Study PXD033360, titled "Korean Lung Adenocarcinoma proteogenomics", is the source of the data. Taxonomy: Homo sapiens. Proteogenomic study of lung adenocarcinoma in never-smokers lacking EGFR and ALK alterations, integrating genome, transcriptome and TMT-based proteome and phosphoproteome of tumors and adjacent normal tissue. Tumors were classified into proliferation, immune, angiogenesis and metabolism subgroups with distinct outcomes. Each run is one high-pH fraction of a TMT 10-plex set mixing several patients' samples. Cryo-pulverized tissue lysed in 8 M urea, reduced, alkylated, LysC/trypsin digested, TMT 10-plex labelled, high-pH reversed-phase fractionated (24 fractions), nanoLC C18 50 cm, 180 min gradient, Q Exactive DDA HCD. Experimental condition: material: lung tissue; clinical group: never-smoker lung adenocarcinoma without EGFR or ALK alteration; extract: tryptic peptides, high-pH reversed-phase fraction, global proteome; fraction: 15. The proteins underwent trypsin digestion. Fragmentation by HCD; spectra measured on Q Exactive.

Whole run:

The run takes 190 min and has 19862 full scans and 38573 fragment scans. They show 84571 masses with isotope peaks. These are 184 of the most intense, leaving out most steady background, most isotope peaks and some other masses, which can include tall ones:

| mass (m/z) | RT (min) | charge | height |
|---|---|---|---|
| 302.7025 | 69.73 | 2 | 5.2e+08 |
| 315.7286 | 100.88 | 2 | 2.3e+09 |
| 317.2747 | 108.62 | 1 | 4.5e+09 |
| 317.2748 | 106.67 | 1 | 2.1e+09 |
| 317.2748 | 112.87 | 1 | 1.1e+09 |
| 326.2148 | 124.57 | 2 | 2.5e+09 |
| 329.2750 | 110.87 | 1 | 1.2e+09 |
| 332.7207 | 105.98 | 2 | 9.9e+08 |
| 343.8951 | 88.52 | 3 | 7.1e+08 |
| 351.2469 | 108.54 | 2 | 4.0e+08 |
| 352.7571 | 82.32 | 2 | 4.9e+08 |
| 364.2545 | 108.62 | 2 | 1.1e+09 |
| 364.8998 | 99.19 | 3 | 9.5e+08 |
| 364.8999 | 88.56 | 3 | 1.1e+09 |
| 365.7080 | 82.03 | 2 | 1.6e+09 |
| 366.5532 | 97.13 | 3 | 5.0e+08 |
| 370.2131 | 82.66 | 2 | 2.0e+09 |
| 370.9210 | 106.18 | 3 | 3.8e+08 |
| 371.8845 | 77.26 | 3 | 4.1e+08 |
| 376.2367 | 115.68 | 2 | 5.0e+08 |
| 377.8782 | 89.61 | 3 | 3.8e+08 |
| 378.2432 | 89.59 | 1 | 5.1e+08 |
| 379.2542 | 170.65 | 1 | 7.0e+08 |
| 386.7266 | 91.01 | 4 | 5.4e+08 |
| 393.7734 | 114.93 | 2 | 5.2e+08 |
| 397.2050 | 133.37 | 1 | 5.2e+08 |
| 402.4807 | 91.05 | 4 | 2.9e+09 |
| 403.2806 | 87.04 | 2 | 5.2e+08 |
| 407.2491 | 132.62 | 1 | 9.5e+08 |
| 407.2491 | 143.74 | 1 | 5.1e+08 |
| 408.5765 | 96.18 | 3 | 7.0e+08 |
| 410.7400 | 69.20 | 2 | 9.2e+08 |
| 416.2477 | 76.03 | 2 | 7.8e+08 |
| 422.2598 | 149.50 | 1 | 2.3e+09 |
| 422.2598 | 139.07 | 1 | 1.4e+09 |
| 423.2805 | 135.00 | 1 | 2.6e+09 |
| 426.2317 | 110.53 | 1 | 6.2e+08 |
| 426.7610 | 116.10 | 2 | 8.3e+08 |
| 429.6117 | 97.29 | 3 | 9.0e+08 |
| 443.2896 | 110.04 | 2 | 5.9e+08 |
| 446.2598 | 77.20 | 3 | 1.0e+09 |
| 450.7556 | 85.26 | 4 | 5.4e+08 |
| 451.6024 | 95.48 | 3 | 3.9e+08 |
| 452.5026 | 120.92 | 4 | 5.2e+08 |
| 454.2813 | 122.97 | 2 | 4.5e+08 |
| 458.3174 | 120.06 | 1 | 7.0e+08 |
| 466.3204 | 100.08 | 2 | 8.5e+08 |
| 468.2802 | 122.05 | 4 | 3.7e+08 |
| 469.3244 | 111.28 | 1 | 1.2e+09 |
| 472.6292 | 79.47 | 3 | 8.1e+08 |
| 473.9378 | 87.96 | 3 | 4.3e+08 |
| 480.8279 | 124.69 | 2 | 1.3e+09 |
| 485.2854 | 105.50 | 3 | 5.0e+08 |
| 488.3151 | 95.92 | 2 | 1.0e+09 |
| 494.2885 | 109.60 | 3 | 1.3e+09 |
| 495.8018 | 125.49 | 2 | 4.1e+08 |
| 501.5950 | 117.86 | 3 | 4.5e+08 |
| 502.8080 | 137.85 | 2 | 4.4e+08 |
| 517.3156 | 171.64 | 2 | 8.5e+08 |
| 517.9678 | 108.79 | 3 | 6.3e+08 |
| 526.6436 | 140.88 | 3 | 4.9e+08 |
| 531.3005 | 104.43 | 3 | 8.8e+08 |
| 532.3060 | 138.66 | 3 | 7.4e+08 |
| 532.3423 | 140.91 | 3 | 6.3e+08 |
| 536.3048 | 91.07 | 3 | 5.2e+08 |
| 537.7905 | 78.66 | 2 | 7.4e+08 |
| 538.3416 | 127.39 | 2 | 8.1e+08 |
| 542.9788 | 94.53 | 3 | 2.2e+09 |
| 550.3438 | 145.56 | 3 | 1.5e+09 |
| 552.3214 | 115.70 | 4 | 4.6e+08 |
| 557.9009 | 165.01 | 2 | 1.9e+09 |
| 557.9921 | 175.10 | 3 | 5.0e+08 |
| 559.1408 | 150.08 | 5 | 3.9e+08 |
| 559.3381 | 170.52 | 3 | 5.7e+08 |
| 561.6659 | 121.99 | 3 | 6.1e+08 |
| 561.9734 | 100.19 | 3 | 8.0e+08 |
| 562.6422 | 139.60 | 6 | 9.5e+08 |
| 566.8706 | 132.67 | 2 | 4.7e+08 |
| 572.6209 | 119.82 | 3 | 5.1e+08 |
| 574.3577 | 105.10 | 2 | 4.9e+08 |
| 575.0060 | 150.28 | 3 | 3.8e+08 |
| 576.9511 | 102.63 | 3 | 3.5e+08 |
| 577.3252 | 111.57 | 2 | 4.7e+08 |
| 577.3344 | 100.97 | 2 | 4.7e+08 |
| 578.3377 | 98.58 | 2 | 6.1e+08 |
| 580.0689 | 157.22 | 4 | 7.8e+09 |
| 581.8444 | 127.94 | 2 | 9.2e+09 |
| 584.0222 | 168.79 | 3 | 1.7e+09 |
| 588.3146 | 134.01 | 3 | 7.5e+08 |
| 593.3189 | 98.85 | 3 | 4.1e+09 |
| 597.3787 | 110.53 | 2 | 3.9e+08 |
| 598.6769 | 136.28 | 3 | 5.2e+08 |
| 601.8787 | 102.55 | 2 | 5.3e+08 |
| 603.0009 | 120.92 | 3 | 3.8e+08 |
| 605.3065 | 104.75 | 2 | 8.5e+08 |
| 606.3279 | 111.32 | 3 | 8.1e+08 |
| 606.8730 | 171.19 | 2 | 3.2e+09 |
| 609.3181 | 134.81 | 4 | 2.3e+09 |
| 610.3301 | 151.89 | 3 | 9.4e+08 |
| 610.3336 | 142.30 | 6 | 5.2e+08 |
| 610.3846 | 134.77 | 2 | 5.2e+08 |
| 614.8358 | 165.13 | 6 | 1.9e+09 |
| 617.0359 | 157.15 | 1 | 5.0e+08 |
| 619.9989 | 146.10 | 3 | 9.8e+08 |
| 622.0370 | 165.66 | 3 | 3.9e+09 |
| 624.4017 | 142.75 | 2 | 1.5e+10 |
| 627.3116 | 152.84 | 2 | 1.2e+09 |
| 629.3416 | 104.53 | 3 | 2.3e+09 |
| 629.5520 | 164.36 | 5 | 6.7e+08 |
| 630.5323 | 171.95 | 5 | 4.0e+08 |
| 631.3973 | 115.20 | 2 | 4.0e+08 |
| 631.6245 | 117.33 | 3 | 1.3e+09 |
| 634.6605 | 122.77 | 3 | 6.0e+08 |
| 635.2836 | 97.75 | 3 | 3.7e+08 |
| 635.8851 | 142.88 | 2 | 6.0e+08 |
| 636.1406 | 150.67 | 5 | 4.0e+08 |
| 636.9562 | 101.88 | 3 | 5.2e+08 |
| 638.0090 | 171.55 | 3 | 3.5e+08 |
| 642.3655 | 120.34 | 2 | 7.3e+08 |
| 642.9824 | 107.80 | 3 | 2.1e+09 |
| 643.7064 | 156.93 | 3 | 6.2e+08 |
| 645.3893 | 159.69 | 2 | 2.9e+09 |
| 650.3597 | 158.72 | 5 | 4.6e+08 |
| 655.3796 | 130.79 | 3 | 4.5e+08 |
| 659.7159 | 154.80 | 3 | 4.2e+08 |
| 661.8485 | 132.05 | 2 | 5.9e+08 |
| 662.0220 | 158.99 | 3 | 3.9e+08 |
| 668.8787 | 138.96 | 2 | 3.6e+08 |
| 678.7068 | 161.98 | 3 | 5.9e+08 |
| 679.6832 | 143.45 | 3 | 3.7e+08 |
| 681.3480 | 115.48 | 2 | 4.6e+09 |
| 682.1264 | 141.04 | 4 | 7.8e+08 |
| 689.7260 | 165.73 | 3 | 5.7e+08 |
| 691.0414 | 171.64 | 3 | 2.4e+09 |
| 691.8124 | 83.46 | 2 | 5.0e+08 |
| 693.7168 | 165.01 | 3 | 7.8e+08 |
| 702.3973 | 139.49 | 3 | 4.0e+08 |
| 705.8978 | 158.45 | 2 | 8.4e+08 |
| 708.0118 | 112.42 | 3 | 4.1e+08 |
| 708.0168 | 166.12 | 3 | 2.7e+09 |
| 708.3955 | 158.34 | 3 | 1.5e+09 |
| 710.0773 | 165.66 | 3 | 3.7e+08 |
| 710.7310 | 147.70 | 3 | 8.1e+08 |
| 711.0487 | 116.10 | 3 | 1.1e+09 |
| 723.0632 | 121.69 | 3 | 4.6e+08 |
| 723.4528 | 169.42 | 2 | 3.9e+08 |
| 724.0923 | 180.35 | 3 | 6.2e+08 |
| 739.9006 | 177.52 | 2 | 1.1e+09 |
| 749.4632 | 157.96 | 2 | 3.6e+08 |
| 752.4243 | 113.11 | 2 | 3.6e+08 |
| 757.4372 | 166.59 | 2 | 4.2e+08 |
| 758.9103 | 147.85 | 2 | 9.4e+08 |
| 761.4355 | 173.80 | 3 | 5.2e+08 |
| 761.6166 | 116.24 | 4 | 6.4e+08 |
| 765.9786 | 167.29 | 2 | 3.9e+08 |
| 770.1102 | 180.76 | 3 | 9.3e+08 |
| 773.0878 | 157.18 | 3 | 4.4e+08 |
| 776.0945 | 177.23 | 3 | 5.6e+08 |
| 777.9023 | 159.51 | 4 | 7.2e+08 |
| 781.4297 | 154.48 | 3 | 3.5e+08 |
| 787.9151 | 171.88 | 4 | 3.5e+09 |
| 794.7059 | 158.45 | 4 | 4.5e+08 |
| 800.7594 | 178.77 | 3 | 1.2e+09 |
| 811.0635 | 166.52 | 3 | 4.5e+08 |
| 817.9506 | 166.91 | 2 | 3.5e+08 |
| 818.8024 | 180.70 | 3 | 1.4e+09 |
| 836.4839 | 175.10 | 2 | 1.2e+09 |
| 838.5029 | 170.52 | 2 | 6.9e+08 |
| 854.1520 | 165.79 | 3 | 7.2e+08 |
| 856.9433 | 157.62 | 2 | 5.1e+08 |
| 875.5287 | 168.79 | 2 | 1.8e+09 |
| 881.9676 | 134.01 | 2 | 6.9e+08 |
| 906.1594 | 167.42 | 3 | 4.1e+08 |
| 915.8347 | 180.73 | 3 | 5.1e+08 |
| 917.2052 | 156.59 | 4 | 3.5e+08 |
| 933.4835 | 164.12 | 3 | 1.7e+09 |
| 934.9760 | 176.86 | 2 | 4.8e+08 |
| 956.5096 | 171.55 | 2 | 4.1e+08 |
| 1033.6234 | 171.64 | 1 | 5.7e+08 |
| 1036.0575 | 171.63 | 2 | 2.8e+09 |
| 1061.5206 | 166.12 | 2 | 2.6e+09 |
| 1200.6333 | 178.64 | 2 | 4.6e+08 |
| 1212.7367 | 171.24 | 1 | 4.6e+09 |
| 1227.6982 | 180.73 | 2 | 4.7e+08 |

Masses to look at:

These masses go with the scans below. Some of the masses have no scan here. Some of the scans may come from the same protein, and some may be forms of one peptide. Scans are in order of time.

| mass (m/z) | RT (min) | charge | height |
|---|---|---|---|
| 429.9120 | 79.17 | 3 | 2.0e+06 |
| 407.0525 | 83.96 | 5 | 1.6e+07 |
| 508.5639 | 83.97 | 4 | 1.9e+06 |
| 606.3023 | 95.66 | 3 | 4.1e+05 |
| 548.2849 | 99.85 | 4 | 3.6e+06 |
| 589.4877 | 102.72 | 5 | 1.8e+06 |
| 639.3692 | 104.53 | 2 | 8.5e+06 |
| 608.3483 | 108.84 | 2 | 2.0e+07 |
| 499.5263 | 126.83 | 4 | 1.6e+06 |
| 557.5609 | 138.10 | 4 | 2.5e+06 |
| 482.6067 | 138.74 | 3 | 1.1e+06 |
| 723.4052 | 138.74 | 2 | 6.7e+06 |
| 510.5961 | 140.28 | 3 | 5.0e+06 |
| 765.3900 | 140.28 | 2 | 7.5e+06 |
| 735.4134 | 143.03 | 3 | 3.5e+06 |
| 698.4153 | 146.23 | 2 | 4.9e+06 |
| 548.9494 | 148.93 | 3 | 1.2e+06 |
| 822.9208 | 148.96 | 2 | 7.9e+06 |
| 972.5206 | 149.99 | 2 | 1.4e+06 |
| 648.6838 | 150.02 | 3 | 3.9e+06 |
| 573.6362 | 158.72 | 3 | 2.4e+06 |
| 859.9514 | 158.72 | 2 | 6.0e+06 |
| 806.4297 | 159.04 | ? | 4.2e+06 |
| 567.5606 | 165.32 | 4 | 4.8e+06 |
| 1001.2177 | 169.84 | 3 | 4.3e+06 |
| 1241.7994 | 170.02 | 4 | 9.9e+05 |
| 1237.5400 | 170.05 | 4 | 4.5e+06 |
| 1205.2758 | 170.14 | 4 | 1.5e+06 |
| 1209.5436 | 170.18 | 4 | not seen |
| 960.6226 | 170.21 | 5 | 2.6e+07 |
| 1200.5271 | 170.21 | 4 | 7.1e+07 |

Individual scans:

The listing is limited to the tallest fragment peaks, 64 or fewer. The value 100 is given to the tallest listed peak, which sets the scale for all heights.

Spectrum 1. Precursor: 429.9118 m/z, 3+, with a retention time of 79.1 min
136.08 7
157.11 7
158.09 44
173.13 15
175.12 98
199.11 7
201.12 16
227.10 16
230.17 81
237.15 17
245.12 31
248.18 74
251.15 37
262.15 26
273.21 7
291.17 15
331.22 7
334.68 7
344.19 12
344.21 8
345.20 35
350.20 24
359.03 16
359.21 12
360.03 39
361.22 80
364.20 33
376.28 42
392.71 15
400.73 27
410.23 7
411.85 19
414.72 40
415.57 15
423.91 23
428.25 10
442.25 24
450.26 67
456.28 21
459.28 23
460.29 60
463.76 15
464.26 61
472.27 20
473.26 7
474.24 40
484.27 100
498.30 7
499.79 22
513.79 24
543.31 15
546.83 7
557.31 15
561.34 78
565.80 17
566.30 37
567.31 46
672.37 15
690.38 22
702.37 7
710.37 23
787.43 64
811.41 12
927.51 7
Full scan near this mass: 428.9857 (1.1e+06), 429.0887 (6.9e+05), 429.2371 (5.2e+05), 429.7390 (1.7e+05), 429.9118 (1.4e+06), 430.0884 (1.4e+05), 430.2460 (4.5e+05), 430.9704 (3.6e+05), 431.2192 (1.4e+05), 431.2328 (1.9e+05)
Marked peaks:
484.27  b2-NH3
175.12  y1
230.17  intact tag
361.22  y3
561.34  y5
787.43  y7
464.26  b6^2
460.29  y4
158.09  y1-NH3
414.72  b5^2
251.15  b2^2
345.20  b1
364.20  b4^2
245.12  y2-NH3
262.15  y2
513.79  b7^2
423.91  precursor-H2O^3
710.37  b4-NH3
690.38  y6
472.27  y8^2
201.12  int(TV)
227.10  int(PE)
173.13  int(TV-CO)
672.37  y6-H2O
557.31  b8^2
291.17  b3-NH3^2
463.76  y8-NH3^2
811.41  b5-NH3
344.19  y3-NH3
927.51  b6
199.11  int(PE-CO)
157.11  y1-H2O
Proposed peptide: (+229.16)-DRPETVVSR
ID confidence: 99%

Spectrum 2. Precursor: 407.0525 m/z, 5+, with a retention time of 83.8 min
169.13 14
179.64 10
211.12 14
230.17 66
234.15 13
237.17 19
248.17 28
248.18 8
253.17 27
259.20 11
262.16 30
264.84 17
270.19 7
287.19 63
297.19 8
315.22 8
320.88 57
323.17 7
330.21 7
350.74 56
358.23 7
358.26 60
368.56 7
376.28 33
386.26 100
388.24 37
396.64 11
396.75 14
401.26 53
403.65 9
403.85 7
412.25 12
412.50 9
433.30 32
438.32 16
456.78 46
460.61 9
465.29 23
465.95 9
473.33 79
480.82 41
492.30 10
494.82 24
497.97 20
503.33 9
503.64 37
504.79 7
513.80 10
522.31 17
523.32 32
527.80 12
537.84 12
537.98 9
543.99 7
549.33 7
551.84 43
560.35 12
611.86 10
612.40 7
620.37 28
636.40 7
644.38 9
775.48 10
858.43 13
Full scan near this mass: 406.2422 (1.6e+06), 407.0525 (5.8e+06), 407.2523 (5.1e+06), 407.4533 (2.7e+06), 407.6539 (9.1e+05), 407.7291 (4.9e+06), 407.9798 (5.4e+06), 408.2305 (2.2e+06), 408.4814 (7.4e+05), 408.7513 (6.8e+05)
Marked peaks:
386.26  b2
473.33  y2
230.17  intact tag
287.19  b1
358.26  a2
350.74  y4^2
401.26  y5^2
456.78  y6-NH3^2
551.84  b8^2
503.64  y11^3
388.24  b5-NH3^2
376.28  y1
523.32  b3
262.16  b3^2
620.37  y9^2
494.82  b7^2
465.29  y6^2
237.17  y2^2
522.31  y7^2
264.84  b5^3
396.75  b5^2
259.20  a1
611.86  y9-NH3^2
513.80  y7-NH3^2
775.48  b5-NH3
465.95  y10^3
403.65  precursor-NH3^5
315.22  y3^2
297.19  b6^3
403.85  precursor-NH3^5 13C
636.40  b4
270.19  int(LR)
330.21  b7^3
612.40  y3-NH3
549.33  y12^3
Proposed peptide: (+229.16)-GVHLRPVNQTARPK(+229.16)
ID confidence: 99%

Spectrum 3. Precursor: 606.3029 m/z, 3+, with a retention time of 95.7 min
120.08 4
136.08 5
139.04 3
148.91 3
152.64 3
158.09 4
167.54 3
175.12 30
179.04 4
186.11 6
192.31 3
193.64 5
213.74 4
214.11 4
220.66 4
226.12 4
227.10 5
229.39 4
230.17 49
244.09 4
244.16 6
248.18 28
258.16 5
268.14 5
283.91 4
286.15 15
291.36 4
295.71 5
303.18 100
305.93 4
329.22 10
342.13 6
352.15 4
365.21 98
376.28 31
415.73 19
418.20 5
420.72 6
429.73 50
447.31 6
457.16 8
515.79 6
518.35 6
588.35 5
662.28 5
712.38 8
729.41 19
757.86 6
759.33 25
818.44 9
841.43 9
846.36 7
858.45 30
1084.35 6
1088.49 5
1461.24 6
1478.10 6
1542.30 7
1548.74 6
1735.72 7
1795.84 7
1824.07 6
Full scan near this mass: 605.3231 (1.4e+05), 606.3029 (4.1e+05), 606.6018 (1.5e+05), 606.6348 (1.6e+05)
Marked peaks:
303.18  y2
365.21  b4^2
429.73  b5^2
230.17  intact tag
175.12  y1
858.45  b5
759.33  y6
729.41  b4
286.15  y2-NH3
841.43  b5-NH3
457.16  int(PEDD)
712.38  b4-NH3
846.36  y7
757.86  b11^2
342.13  int(PED)
420.72  b5-H2O^2
1088.49  y9
193.64  b1^2
227.10  int(PE)
662.28  y5
258.16  b2^2
418.20  y3
244.09  int(DQ)
158.09  y1-NH3
Proposed peptide: (+229.16)-REVDEISPEDDQR
ID confidence: 99%

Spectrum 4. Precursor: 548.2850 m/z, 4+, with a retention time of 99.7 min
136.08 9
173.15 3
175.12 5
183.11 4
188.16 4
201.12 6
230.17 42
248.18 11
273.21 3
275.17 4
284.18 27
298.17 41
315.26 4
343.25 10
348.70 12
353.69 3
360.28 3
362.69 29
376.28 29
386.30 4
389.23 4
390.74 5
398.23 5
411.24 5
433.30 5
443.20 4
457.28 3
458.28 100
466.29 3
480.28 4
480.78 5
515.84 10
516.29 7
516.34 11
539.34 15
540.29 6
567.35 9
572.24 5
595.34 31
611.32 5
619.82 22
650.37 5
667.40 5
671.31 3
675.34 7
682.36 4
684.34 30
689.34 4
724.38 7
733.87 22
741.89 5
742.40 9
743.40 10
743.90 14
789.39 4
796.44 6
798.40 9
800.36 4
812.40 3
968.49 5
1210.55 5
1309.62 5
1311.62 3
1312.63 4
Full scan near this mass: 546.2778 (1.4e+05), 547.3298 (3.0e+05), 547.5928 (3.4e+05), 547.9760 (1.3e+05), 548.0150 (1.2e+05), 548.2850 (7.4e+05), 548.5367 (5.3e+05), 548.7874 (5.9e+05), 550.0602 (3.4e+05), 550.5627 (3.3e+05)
Marked peaks:
458.28  b2
230.17  intact tag
298.17  b3^2
595.34  b3
684.34  y10^2
362.69  b4^2
376.28  y1
733.87  y11^2
619.82  y9^2
539.34  y2
343.25  b1
798.40  y12^2
136.08  imm(Y)
567.35  a3
675.34  y10-H2O^2
724.38  b4
796.44  y4
968.49  y6
667.40  y3
650.37  y3-NH3
315.26  a1
689.34  b11-NH3^2
789.39  y12-H2O^2
353.69  b4-H2O^2
Proposed peptide: (+229.16)-LDHEVEGGRGDEQYK(+229.16)
ID confidence: 99%

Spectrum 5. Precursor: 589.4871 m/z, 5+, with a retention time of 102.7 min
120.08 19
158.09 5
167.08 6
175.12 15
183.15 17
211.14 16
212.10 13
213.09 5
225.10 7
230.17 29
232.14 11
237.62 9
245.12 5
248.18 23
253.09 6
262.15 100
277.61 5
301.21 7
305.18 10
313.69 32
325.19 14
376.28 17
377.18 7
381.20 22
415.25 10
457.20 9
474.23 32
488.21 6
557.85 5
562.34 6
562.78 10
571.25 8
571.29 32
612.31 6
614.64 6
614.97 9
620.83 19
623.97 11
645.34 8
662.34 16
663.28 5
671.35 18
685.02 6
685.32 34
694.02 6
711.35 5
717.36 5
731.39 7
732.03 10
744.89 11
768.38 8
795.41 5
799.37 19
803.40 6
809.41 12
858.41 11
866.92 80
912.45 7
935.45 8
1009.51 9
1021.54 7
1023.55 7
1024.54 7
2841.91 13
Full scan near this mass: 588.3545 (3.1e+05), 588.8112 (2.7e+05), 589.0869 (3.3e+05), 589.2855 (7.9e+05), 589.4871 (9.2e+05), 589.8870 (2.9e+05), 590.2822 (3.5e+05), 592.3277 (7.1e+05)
Marked peaks:
262.15  y2
685.32  y6
474.23  y4
230.17  intact tag
799.37  y7
120.08  imm(F)
175.12  y1
325.19  int(PLN)
415.25  b2
237.62  y4^2
1009.51  y9
457.20  y4-NH3
571.25  y5-NH3
301.21  b1
912.45  y8
377.18  y3
488.21  int(SRED)
245.12  y2-NH3
158.09  y1-NH3
Proposed peptide: (+229.16)-ANM(+15.99)GVSREDVTFEDHPLNPNPDSR via the M+1 peak
ID confidence: 90%

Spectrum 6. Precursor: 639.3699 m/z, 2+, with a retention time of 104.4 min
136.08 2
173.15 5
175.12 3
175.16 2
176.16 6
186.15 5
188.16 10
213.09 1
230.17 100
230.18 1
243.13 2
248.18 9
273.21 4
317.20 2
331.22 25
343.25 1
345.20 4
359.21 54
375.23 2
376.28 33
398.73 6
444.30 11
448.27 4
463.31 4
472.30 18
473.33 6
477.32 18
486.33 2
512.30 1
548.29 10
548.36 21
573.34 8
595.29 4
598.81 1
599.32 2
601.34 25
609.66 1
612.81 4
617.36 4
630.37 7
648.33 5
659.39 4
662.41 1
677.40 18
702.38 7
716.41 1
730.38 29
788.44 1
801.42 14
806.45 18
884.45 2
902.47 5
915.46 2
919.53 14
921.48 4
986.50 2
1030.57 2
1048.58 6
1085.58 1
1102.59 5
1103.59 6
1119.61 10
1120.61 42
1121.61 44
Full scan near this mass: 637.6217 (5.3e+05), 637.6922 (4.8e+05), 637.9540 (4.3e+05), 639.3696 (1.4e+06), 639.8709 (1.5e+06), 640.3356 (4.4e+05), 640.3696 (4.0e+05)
Marked peaks:
230.17  intact tag
359.21  b1
376.28  y1
730.38  b4
601.34  b3
331.22  a1
548.36  y3
472.30  b2
477.32  y2
806.45  y5
677.40  y4
801.42  b5
919.53  y6
444.30  a2
573.34  a3
702.38  a4
630.37  precursor-H2O^2
902.47  b6
659.39  y4-H2O
884.45  b6-H2O
243.13  int(LE)
788.44  y5-H2O
Proposed peptide: (+229.16)-ELEEATK(+229.16)
ID confidence: 75%
Competing matches: (+229.16)-EIEEATK(+229.16) (25%)

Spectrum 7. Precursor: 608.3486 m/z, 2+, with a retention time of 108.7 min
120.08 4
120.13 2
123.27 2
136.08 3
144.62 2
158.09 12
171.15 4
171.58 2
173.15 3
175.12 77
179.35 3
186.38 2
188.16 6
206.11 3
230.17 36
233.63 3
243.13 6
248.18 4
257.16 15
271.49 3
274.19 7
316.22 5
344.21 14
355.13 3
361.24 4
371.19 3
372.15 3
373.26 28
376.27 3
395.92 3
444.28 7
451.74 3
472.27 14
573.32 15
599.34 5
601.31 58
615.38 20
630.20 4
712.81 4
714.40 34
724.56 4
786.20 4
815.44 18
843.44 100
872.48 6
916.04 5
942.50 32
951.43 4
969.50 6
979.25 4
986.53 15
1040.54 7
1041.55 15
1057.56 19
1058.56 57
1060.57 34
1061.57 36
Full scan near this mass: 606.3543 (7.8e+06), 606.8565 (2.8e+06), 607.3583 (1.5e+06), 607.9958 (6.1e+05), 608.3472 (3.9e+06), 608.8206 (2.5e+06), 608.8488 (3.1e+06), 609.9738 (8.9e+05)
Marked peaks:
843.44  b5
175.12  y1
601.31  b3
230.17  intact tag
714.40  b4
942.50  b6
373.26  y3
615.38  y5
815.44  a5
257.16  y2-NH3
573.32  a3
472.27  b2
344.21  b1
158.09  y1-NH3
444.28  a2
274.19  y2
243.13  int(EL)
872.48  y7
316.22  a1
599.34  precursor-H2O^2
371.19  int(QEL)
Proposed peptide: (+229.16)-NQELEVVR
ID confidence: 99%

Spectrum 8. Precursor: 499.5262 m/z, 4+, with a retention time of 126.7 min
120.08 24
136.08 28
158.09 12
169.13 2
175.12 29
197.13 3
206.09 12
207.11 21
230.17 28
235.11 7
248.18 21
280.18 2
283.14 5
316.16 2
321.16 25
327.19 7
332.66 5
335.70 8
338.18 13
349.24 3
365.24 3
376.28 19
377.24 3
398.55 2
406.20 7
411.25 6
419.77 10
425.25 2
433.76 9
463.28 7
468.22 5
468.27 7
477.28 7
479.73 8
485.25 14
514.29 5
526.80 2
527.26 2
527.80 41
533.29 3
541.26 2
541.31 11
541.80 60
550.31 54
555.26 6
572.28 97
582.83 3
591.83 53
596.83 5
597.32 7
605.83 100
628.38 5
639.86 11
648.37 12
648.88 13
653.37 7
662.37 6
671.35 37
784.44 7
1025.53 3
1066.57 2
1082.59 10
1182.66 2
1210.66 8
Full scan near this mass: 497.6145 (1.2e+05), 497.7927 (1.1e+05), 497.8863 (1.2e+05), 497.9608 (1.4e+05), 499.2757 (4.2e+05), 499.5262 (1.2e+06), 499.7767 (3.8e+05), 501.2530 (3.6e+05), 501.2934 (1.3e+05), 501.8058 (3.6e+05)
Marked peaks:
605.83  b8^2
572.28  y4
541.80  b7^2
671.35  y5
175.12  y1
136.08  imm(Y)
230.17  intact tag
321.16  y2-NH3
120.08  imm(F)
207.11  int(SF-CO)
485.25  y3
338.18  y2
158.09  y1-NH3
1082.59  b7
433.76  b5^2
1210.66  b8
335.70  b3^2
468.27  b6-H2O^2
477.28  b6^2
327.19  b3-NH3^2
235.11  int(SF)
784.44  y6
597.32  b8-NH3^2
653.37  b3-NH3
662.37  b9^2
555.26  y4-NH3
596.83  b8-H2O^2
468.22  y3-NH3
514.29  b2
197.13  int(PV)
349.24  a1
377.24  b1
533.29  b7-NH3^2
169.13  int(PV-CO)
541.26  int(PVSEQ)
425.25  b5-NH3^2
1182.66  a8
Proposed peptide: (+229.16)-FHRPVSEQIVSFYR via the M+1 peak
ID confidence: 99%

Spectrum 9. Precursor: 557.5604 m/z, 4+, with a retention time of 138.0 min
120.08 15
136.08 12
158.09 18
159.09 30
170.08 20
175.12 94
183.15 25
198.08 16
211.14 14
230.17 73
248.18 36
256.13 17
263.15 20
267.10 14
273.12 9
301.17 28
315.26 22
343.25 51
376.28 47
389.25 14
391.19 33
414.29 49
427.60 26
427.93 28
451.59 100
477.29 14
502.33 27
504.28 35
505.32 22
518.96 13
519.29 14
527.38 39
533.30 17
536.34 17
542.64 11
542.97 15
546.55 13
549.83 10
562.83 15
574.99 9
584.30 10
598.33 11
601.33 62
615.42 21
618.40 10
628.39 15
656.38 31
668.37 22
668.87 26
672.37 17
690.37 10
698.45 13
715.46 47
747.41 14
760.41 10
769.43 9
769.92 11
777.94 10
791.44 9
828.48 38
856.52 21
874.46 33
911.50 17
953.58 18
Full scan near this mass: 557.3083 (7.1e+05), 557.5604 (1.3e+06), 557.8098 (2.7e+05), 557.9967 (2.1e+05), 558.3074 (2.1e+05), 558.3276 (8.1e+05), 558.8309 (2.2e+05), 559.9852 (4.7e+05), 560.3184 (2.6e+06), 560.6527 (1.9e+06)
Marked peaks:
451.59  b9^3
175.12  y1
230.17  intact tag
601.33  y5
343.25  b1
414.29  b2
527.38  b3
828.48  b5
504.28  y4
874.46  y8
391.19  y3
159.09  imm(W)
301.17  y5^2
668.87  b9-NH3^2 13C
183.15  int(PL-CO)
315.26  a1
668.37  b9-NH3^2
158.09  y1-NH3
672.37  y6
542.97  b12^3 13C
211.14  int(PL)
519.29  b11^3 13C
518.96  b11^3
542.64  b12^3
584.30  y5-NH3
574.99  b13^3
273.12  y2-NH3
Proposed peptide: (+229.16)-LALWDRRPDTTAPLTDR via the M+1 peak
ID confidence: 99%

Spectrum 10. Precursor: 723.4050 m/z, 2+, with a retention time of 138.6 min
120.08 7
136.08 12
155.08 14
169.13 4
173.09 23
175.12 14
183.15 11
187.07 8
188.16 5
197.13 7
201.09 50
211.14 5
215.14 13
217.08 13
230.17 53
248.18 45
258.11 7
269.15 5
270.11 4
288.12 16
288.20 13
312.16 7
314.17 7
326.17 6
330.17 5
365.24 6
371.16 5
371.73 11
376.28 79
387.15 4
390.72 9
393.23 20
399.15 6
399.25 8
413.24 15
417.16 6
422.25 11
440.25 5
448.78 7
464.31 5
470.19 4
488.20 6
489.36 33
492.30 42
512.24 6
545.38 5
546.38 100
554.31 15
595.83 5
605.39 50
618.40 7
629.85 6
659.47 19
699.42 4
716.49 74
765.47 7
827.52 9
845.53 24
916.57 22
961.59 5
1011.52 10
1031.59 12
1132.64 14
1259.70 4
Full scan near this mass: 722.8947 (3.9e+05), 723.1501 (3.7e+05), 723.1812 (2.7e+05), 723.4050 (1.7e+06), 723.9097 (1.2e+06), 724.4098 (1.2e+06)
Marked peaks:
546.38  y3
376.28  y1
716.49  y5
230.17  intact tag
201.09  b2
489.36  y2
845.53  y6
173.09  a2
916.57  y7
659.47  y4
288.12  int(TDA)
1132.64  y9
215.14  int(IT)
217.08  int(TD)
1031.59  y8
827.52  y6-H2O
187.07  int(DA)
314.17  b3
258.11  int(AEG)
197.13  int(IT-H2O)
312.16  int(ITD-H2O)
417.16  int(TDAE)
512.24  b5-H2O
330.17  int(ITD)
270.11  int(TDA-H2O)
Proposed peptide: AEITDAEGLGLK(+229.16)
ID confidence: 99%

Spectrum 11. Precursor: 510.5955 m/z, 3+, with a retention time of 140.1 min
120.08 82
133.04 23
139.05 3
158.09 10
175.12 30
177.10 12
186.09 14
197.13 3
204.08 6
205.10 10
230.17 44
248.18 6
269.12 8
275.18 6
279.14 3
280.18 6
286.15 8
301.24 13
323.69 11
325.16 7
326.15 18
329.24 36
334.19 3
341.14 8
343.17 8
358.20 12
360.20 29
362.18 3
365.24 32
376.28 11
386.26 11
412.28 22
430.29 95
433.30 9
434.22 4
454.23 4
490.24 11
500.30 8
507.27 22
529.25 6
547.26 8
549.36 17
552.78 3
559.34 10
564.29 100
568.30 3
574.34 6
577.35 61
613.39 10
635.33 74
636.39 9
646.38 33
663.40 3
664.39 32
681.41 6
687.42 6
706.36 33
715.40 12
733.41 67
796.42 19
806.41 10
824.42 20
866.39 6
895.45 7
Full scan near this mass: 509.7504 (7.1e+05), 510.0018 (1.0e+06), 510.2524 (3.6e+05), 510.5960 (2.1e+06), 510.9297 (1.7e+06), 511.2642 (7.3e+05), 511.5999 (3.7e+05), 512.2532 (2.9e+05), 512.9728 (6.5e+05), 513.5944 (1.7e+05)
Marked peaks:
564.29  y5
430.29  b2
120.08  imm(F)
635.33  y6
577.35  b3
230.17  intact tag
329.24  b1
646.38  b4-H2O
706.36  y7
664.39  b4
175.12  y1
360.20  y3
133.04  imm(C(cam))
412.28  b2-H2O
507.27  y4
824.42  b5
796.42  a5
549.36  a3
186.09  int(GQ)
301.24  a1
177.10  int(GF-CO)
490.24  y4-NH3
559.34  b3-H2O
806.41  b5-H2O
158.09  y1-NH3
205.10  int(GF)
636.39  a4
547.26  y5-NH3
286.15  y2-NH3
343.17  y3-NH3
895.45  b6
866.39  y8
Proposed peptide: (+229.16)-VTFSC(+57.02)AAGFGQR
ID confidence: 99%

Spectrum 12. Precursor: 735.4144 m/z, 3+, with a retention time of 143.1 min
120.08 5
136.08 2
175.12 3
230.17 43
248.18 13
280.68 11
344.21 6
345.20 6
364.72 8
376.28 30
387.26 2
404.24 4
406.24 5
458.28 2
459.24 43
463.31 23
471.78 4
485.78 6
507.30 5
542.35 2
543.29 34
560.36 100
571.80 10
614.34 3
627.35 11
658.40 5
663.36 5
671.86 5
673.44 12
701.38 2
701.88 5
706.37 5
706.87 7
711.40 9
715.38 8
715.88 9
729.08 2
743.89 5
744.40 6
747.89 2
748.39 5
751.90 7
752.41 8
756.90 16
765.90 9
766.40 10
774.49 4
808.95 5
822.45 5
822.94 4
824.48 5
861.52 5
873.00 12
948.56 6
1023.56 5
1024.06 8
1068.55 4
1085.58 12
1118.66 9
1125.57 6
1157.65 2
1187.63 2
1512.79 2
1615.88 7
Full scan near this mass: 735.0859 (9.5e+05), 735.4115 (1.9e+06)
Marked peaks:
560.36  y3
459.24  b2
230.17  intact tag
543.29  b7^2
376.28  y1
463.31  y2
756.90  b12-H2O^2
673.44  y4
873.00  y14^2
1085.58  b7
280.68  y3^2
571.80  b8^2
766.40  b12^2 13C
715.88  b11^2 13C
1118.66  y9
765.90  b12^2
711.40  b4-NH3
364.72  b4^2
715.38  b11^2
706.87  b11-H2O^2 13C
1125.57  b8-NH3
485.78  b6^2
948.56  y7
344.21  b1
824.48  b5-NH3
671.86  b10^2
706.37  b11-H2O^2
822.45  b13^2
861.52  y6
774.49  y5
1068.55  b7-NH3
1512.79  b12-H2O
542.35  y3-H2O
729.08  precursor-H2O^3
Proposed peptide: (+229.16)-NDLRIEDGISSTLPSK(+229.16) via the M+1 peak
ID confidence: 99%

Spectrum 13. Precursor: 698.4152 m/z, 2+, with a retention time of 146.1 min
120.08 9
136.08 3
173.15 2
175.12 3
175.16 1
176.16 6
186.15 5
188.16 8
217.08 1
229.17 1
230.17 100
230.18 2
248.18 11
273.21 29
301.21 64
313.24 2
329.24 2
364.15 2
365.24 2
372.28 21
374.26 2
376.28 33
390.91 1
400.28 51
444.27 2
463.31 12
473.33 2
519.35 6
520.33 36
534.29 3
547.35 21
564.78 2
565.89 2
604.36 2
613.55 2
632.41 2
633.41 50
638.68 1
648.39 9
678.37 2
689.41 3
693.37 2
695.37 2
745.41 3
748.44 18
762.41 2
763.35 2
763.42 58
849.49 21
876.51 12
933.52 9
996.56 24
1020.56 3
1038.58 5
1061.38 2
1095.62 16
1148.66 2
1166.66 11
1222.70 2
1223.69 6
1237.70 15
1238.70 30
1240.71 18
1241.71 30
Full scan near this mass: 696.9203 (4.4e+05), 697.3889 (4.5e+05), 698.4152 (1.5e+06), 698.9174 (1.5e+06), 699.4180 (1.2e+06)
Marked peaks:
230.17  intact tag
301.21  b1
763.42  b5
400.28  b2
633.41  y4
520.33  y3
376.28  y1
273.21  a1
996.56  y7
547.35  b3
849.49  y6
372.28  a2
748.44  y5
1095.62  y8
876.51  b6
463.31  y2
120.08  imm(F)
648.39  b4
933.52  b7
519.35  a3
1020.56  b8
689.41  precursor-H2O^2
745.41  b5-H2O
364.15  int(FTD)
217.08  int(TD)
Proposed peptide: (+229.16)-AVFTDLGSK(+229.16)
ID confidence: 99%

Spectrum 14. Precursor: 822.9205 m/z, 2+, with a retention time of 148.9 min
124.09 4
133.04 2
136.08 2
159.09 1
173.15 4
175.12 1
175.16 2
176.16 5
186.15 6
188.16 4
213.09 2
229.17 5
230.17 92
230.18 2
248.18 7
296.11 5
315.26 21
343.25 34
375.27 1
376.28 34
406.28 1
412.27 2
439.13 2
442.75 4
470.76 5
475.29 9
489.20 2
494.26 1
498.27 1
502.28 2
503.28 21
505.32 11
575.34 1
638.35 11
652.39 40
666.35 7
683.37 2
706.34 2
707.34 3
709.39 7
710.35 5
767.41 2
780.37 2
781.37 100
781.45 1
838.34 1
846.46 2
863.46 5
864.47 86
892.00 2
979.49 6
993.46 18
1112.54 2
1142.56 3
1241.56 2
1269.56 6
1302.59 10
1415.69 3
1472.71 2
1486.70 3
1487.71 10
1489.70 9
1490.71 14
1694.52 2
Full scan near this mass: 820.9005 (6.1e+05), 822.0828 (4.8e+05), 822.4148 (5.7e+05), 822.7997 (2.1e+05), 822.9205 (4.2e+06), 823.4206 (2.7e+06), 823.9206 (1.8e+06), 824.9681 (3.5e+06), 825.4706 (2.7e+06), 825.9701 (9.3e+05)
Marked peaks:
781.37  b4
230.17  intact tag
864.47  y5
652.39  y3
376.28  y1
343.25  b1
503.28  b2
315.26  a1
993.46  b6
505.32  y2
638.35  a3
1302.59  y8
475.29  a2
666.35  b3
1269.56  b8
979.49  y6
1142.56  y7
439.13  int(C(+57.02)YD)
767.41  y4
213.09  int(DP)
1241.56  a8
846.46  y5-H2O
489.20  int(PDFE)
133.04  imm(C(cam))
136.08  imm(Y)
Proposed peptide: (+229.16)-LC(+57.02)YDPDFEK(+229.16)
ID confidence: 99%

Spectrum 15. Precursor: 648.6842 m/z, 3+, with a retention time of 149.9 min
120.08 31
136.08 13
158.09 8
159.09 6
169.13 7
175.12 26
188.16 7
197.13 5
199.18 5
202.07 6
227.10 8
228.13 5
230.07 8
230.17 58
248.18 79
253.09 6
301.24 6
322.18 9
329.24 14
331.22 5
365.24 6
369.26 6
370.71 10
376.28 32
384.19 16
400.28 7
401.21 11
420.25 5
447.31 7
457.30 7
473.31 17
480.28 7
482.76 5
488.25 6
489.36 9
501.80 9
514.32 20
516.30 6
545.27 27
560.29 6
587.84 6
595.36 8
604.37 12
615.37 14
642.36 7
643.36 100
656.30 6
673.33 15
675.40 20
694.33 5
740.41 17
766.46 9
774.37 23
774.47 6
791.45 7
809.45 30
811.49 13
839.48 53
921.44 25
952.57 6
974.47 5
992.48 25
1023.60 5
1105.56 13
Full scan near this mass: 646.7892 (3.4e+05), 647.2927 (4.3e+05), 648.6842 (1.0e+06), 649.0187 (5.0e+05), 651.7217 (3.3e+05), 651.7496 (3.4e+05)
Marked peaks:
643.36  b4
230.17  intact tag
839.48  b6
120.08  imm(F)
545.27  y5
175.12  y1
921.44  y8
992.48  y9
774.37  y7
514.32  b3
740.41  b5
384.19  y3-NH3
673.33  y6
329.24  b1
615.37  a4
811.49  a6
1105.56  y10
401.21  y3
227.10  int(EP)
158.09  y1-NH3
400.28  b2
169.13  int(PV-CO)
952.57  b7
656.30  y6-NH3
301.24  a1
488.25  y4
197.13  int(PV)
974.47  y9-H2O
1023.60  b8
Proposed peptide: (+229.16)-VANEPVLAFTQGSPER
ID confidence: 99%

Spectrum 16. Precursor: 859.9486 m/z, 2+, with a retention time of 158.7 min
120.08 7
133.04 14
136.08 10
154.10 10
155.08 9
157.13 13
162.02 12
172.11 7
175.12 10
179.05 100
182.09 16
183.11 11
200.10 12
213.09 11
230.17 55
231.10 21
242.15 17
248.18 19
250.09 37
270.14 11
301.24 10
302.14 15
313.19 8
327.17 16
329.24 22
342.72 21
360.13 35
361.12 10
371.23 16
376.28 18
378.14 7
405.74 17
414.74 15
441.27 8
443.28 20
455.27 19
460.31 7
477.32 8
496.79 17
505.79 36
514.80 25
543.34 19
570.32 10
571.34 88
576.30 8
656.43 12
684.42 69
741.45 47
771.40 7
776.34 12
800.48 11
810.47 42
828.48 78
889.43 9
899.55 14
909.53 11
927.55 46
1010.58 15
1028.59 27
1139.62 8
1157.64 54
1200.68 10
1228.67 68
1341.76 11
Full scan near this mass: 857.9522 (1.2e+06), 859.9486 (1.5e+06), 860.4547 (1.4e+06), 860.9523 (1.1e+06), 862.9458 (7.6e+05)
Marked peaks:
179.05  y1
571.34  b3
828.48  b6
684.42  b4
1228.67  b10
230.17  intact tag
1157.64  b9
741.45  b5
927.55  b7
810.47  b6-H2O
250.09  y2
360.13  y3-H2O
1028.59  b8
329.24  b1
231.10  int(TE)
443.28  b2
543.34  a3
242.15  int(QI)
1010.58  b8-H2O
302.14  int(TEA)
133.04  imm(C(cam))
899.55  a7
656.43  a4
200.10  int(QA)
909.53  b7-H2O
213.09  int(TE-H2O)
1341.76  b11
800.48  a6
361.12  y3-NH3
301.24  a1
1200.68  a10
313.19  int(AIQ)
1139.62  b9-H2O
172.11  int(QA-CO)
378.14  y3
Proposed peptide: (+229.16)-VNQIGSVTEAIQAC(+57.02)
ID confidence: 99%

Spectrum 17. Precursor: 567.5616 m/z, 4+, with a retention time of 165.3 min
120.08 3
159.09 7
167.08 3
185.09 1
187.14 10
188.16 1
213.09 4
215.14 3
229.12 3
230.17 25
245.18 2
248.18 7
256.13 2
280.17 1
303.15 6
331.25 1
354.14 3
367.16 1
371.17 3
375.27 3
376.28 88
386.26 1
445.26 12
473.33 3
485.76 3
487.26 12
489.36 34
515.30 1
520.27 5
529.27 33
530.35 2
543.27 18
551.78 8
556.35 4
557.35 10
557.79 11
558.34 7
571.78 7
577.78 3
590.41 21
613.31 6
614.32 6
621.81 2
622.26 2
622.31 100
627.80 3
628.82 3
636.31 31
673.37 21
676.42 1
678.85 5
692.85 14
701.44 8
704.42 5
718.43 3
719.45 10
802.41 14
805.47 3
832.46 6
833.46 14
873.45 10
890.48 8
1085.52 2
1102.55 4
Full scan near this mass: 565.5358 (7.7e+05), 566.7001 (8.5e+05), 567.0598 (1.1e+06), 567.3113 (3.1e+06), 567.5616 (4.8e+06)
Marked peaks:
376.28  y1
489.36  y2
230.17  intact tag
590.41  y3
673.37  b5
802.41  b6
445.26  b3
719.45  y4
873.45  b7
701.44  y4-H2O
558.34  b4
159.09  imm(W)
245.18  y2^2
530.35  a4
Proposed peptide: (+229.16)-GTGLDEAM(+15.99)EWLVETLK(+229.16) via the M+1 peak
ID confidence: 80%
Competing matches: (+229.16)-GTGLDEAMEW(+15.99)LVETLK(+229.16) via the M+1 peak (5%)

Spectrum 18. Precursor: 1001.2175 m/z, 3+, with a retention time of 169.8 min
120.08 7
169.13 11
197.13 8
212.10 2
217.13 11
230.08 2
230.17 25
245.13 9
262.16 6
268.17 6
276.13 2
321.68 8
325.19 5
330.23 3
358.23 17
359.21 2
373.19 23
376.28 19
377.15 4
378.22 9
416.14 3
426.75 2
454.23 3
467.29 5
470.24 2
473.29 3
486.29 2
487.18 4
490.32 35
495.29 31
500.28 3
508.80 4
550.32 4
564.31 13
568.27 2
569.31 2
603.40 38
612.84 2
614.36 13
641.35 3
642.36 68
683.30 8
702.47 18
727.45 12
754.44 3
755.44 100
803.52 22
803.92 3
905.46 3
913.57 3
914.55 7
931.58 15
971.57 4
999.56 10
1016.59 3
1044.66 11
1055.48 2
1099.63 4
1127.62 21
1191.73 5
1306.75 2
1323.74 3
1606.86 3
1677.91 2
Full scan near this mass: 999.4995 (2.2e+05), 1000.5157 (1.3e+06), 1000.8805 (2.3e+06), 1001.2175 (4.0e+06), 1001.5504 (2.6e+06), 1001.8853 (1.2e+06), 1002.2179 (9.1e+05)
Marked peaks:
755.44  b4
642.36  b3
603.40  y3
490.32  y2
495.29  b2
230.17  intact tag
373.19  int(PFQ)
803.52  y5
1127.62  b7
376.28  y1
702.47  y4
358.23  b1
931.58  y6
614.36  a3
564.31  b7^2
727.45  a4
217.13  int(PF-CO)
169.13  int(PV-CO)
1044.66  y7
999.56  b6
245.13  int(PF)
378.22  b4^2
197.13  int(PV)
321.68  b3^2
120.08  imm(F)
914.55  y6-NH3
268.17  int(PVA)
325.19  int(QPV)
467.29  a2
1191.73  y8
1099.63  a7
377.15  int(NDF)
971.57  a6
454.23  int(PVAGE)
1323.74  b9
416.14  int(GEND)
473.29  y2-NH3
913.57  y6-H2O
330.23  a1
500.28  b6^2
905.46  b14^2
1606.86  y12
612.84  b8^2
230.08  int(ND)
1306.75  y9
569.31  int(PFQPV)
426.75  b5^2
276.13  int(FQ)
1677.91  y13
568.27  int(PVAGEN)
470.24  int(PFQP)
Proposed peptide: (+229.16)-QHFIPFQPVAGENDFLQTVINK(+229.16) via the M+1 peak
ID confidence: 99%

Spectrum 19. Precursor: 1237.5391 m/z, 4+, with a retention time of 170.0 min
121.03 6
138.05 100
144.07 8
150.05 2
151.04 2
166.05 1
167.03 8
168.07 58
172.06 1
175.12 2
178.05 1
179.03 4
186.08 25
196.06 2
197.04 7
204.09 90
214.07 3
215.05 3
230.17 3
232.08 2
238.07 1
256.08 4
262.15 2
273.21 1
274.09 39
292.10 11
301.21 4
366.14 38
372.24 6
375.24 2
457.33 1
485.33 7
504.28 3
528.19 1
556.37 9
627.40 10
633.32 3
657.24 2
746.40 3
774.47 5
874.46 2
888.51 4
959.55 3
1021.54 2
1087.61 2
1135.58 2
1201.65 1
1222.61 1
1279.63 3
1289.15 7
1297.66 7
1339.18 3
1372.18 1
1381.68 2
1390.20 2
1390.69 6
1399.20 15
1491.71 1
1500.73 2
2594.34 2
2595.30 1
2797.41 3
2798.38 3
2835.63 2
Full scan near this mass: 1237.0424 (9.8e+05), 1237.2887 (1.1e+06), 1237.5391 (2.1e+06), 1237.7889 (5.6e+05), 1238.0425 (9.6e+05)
Marked peaks:
138.05  HexNAc fragment oxonium
204.09  HexNAc oxonium
168.07  HexNAc-2H2O oxonium
366.14  HexHexNAc oxonium
186.08  HexNAc-H2O oxonium
1399.20  Y1^2
627.40  b5
556.37  b4
144.07  HexNAc fragment oxonium
485.33  b3
372.24  b2
774.47  b6
888.51  b7
301.21  b1
633.32  y5
230.17  intact tag
504.28  y4
746.40  y6
959.55  b8
1279.63  y11
2797.41  Y1
262.15  y2
375.24  y3
1087.61  b9
1135.58  y9
175.12  y1
874.46  y7
1021.54  y8
1500.73  Y2^2
528.19  Hex2HexNAc oxonium
273.21  a1
457.33  a3
1201.65  b10
1222.61  y10
Proposed peptide: (+229.16)-AALAAFNAQNNGSNFQLEEISR with an N-glycan of about 2353 Da, composition not settled
ID confidence: 90%

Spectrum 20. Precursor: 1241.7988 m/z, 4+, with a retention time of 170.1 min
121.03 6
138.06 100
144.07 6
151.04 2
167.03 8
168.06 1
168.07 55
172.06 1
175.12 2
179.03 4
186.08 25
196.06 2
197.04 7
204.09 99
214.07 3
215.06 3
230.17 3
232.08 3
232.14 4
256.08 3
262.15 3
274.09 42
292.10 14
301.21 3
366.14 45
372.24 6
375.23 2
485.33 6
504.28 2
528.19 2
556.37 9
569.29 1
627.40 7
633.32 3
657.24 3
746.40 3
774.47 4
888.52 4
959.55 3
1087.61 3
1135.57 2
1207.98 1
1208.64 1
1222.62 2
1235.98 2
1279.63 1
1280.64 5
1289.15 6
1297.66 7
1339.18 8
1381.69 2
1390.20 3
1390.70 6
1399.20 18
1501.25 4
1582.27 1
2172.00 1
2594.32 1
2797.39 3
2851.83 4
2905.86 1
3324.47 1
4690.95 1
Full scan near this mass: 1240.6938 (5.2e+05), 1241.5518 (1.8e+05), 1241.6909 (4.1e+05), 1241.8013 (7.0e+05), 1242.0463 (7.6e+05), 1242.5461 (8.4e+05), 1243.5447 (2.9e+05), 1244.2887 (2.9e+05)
Marked peaks:
138.06  HexNAc fragment oxonium
204.09  HexNAc oxonium
168.07  HexNAc-2H2O oxonium
366.14  HexHexNAc oxonium
274.09  NeuAc-H2O oxonium
186.08  HexNAc-H2O oxonium
1399.20  Y1^2
292.10  NeuAc oxonium
556.37  b4
627.40  b5
372.24  b2
144.07  HexNAc fragment oxonium
485.33  b3
888.52  b7
774.47  b6
633.32  y5
1087.61  b9
230.17  intact tag
2797.39  Y1
262.15  y2
746.40  y6
959.55  b8
657.24  HexHexNAcNeuAc oxonium
301.21  b1
175.12  y1
504.28  y4
1135.57  y9
528.19  Hex2HexNAc oxonium
375.23  y3
2594.32  Y0
1279.63  y11
Proposed peptide: (+229.16)-AALAAFNAQNNGSNFQLEEISR plus an N-glycan near 2368 Da; its composition is open, taking the precursor as the M+2 isotope peak
ID confidence: 90%

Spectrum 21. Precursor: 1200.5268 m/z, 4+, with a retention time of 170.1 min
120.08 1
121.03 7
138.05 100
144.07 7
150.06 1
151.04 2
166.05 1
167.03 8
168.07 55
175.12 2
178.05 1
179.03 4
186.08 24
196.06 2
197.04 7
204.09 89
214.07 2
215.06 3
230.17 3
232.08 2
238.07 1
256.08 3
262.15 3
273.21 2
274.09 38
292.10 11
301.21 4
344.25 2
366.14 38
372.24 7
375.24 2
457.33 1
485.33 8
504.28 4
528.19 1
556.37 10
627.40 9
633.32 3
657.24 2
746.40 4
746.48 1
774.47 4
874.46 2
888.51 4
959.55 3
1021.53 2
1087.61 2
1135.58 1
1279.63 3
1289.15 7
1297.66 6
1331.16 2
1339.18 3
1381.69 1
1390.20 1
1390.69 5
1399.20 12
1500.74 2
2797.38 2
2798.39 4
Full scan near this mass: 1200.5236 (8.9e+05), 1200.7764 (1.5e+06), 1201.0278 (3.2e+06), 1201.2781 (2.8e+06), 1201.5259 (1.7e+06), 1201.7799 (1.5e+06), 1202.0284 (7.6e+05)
Marked peaks:
138.05  HexNAc fragment oxonium
204.09  HexNAc oxonium
168.07  HexNAc-2H2O oxonium
366.14  HexHexNAc oxonium
274.09  NeuAc-H2O oxonium
186.08  HexNAc-H2O oxonium
1399.20  Y1^2
292.10  NeuAc oxonium
556.37  b4
627.40  b5
485.33  b3
144.07  HexNAc fragment oxonium
372.24  b2
888.51  b7
774.47  b6
2798.39  Y1 13C
504.28  y4
301.21  b1
746.40  y6
230.17  intact tag
633.32  y5
959.55  b8
1279.63  y11
262.15  y2
1087.61  b9
874.46  y7
1500.74  Y2^2
375.24  y3
175.12  y1
2797.38  Y1
1021.53  y8
657.24  HexHexNAcNeuAc oxonium
273.21  a1
344.25  a2
1135.58  y9
528.19  Hex2HexNAc oxonium
457.33  a3
746.48  a6
120.08  imm(F)
Proposed peptide: (+229.16)-AALAAFNAQNN(+2204.77)GSNFQLEEISR
ID confidence: 90%

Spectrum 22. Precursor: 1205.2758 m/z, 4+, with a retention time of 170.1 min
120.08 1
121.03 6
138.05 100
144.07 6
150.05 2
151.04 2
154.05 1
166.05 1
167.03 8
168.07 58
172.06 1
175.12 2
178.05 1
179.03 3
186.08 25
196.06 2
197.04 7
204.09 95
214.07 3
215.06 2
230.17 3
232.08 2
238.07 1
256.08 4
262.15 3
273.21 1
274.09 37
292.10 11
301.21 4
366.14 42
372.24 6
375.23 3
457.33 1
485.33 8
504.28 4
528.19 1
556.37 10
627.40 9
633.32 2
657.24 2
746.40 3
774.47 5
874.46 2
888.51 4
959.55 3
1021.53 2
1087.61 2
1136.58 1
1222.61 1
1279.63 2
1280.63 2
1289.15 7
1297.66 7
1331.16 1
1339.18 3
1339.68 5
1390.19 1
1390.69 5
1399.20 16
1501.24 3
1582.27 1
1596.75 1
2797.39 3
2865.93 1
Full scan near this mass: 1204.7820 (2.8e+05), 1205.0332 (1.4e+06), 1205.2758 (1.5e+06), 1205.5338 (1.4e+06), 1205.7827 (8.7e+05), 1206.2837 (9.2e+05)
Marked peaks: none made
Proposed peptide: no reliable match

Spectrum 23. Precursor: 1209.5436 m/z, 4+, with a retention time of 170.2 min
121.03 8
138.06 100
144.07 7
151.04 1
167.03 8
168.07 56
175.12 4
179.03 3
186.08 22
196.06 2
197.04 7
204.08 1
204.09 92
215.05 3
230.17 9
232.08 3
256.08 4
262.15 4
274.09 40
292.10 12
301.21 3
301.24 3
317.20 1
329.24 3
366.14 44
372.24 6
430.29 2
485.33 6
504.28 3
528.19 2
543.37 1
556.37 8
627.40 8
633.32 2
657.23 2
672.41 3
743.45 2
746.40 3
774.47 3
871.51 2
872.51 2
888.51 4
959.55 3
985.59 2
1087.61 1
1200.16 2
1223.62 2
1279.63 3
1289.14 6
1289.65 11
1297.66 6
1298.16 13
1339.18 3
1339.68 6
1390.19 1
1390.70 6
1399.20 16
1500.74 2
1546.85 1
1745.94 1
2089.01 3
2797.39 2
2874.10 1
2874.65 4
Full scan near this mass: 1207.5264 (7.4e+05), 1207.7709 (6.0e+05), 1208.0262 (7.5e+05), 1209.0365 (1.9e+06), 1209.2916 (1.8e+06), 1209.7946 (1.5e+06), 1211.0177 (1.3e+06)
Marked peaks:
138.06  HexNAc fragment oxonium
204.09  HexNAc oxonium
168.07  HexNAc-2H2O oxonium
366.14  HexHexNAc oxonium
186.08  HexNAc-H2O oxonium
1399.20  Y1^2
230.17  intact tag
627.40  b5
556.37  b4
144.07  HexNAc fragment oxonium
372.24  b2
485.33  b3
888.51  b7
262.15  y2
175.12  y1
301.21  b1
504.28  y4
959.55  b8
774.47  b6
1279.63  y11
746.40  y6
528.19  Hex2HexNAc oxonium
633.32  y5
1500.74  Y2^2
2797.39  Y1
1087.61  b9
Proposed peptide: (+229.16)-AALAAFNAQNNGSNFQLEEISR carrying about 2239 Da of N-glycan of unsettled composition, taking the precursor as the M+2 isotope peak
ID confidence: 90%

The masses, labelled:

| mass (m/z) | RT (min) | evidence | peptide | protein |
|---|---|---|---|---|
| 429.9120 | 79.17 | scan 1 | (+229.16)-DRPETVVSR | LUZP1 |
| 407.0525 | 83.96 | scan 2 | (+229.16)-GVHLRPVNQTARPK(+229.16) | SHTN1 |
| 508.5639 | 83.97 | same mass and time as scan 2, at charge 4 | (+229.16)-GVHLRPVNQTARPK(+229.16) | SHTN1 |
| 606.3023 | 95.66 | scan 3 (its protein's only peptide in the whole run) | (+229.16)-REVDEISPEDDQR | RBM15 (rests on one peptide) |
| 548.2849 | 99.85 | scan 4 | (+229.16)-LDHEVEGGRGDEQYK(+229.16) | DOCK1 |
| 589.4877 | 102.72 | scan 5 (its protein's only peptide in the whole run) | (+229.16)-ANM(+15.99)GVSREDVTFEDHPLNPNPDSR via the M+1 peak | TBC1D13 (rests on one peptide) |
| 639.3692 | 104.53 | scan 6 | (+229.16)-ELEEATK(+229.16) (I or L uncertain) | LUZP1 (or a close relative) |
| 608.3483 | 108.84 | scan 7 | (+229.16)-NQELEVVR | DCTN1 |
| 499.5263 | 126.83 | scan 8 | (+229.16)-FHRPVSEQIVSFYR via the M+1 peak | DOCK1 |
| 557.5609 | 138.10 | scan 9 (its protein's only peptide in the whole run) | (+229.16)-LALWDRRPDTTAPLTDR via the M+1 peak | COG3 (rests on one peptide) |
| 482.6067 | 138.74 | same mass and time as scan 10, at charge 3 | AEITDAEGLGLK(+229.16) | DCTN1 |
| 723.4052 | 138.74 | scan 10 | AEITDAEGLGLK(+229.16) | DCTN1 |
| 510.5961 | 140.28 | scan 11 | (+229.16)-VTFSC(+57.02)AAGFGQR | DCTN1 |
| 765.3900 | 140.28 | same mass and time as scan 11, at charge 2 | (+229.16)-VTFSC(+57.02)AAGFGQR | DCTN1 |
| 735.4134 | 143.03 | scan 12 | (+229.16)-NDLRIEDGISSTLPSK(+229.16) via the M+1 peak | LUZP1 |
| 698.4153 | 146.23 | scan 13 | (+229.16)-AVFTDLGSK(+229.16) | DOCK1 |
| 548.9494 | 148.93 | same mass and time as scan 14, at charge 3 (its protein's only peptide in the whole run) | (+229.16)-LC(+57.02)YDPDFEK(+229.16) | GSTM2 (or a close relative) (rests on one peptide) |
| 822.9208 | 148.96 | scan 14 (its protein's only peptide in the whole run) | (+229.16)-LC(+57.02)YDPDFEK(+229.16) | GSTM2 (or a close relative) (rests on one peptide) |
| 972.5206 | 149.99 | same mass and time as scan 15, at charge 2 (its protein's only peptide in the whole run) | (+229.16)-VANEPVLAFTQGSPER | ALDH4A1 (rests on one peptide) |
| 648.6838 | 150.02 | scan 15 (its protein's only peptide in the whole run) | (+229.16)-VANEPVLAFTQGSPER | ALDH4A1 (rests on one peptide) |
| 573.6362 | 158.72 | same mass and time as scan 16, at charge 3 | (+229.16)-VNQIGSVTEAIQAC(+57.02) | ENO2 |
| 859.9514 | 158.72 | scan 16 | (+229.16)-VNQIGSVTEAIQAC(+57.02) | ENO2 |
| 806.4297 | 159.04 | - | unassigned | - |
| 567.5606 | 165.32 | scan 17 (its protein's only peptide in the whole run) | (+229.16)-GTGLDEAM(+15.99)EWLVETLK(+229.16) via the M+1 peak (site uncertain) | ARL1 (rests on one peptide) |
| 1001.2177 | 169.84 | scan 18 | (+229.16)-QHFIPFQPVAGENDFLQTVINK(+229.16) via the M+1 peak | DOCK1 |
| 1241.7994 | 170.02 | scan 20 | (+229.16)-AALAAFNAQNNGSNFQLEEISR carrying about 2368 Da of N-glycan of unsettled composition, taking the precursor as the M+2 isotope peak | AHSG |
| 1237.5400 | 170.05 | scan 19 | (+229.16)-AALAAFNAQNNGSNFQLEEISR plus an N-glycan near 2353 Da; its composition is open | AHSG |
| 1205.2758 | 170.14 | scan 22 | unassigned | - |
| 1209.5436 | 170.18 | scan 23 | (+229.16)-AALAAFNAQNNGSNFQLEEISR with an N-glycan of about 2239 Da, composition not settled, taking the precursor as the M+2 isotope peak | AHSG |
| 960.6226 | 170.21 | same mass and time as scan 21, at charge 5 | (+229.16)-AALAAFNAQNN(+2204.77)GSNFQLEEISR | AHSG |
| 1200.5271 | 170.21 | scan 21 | (+229.16)-AALAAFNAQNN(+2204.77)GSNFQLEEISR | AHSG |

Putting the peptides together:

- Scans 1, 6 and 12: 3 peptides of Leucine zipper protein 1 (LUZP1, Q86V48). These scans cover residues 29-35, 238-253 and 868-876 of its 1076 residues. 1 of the peptides could also come from a close relative.
- Scans 4, 8, 13 and 18: 4 peptides of Dedicator of cytokinesis protein 1 (DOCK1, Q14185). These scans cover residues 280-288, 346-367, 1132-1146 and 1417-1430 of its 1865 residues.
- Scans 7, 10 and 11: 3 peptides of Dynactin subunit 1 (DCTN1, Q14203). These scans cover residues 399-406, 933-944 and 1248-1259 of its 1278 residues.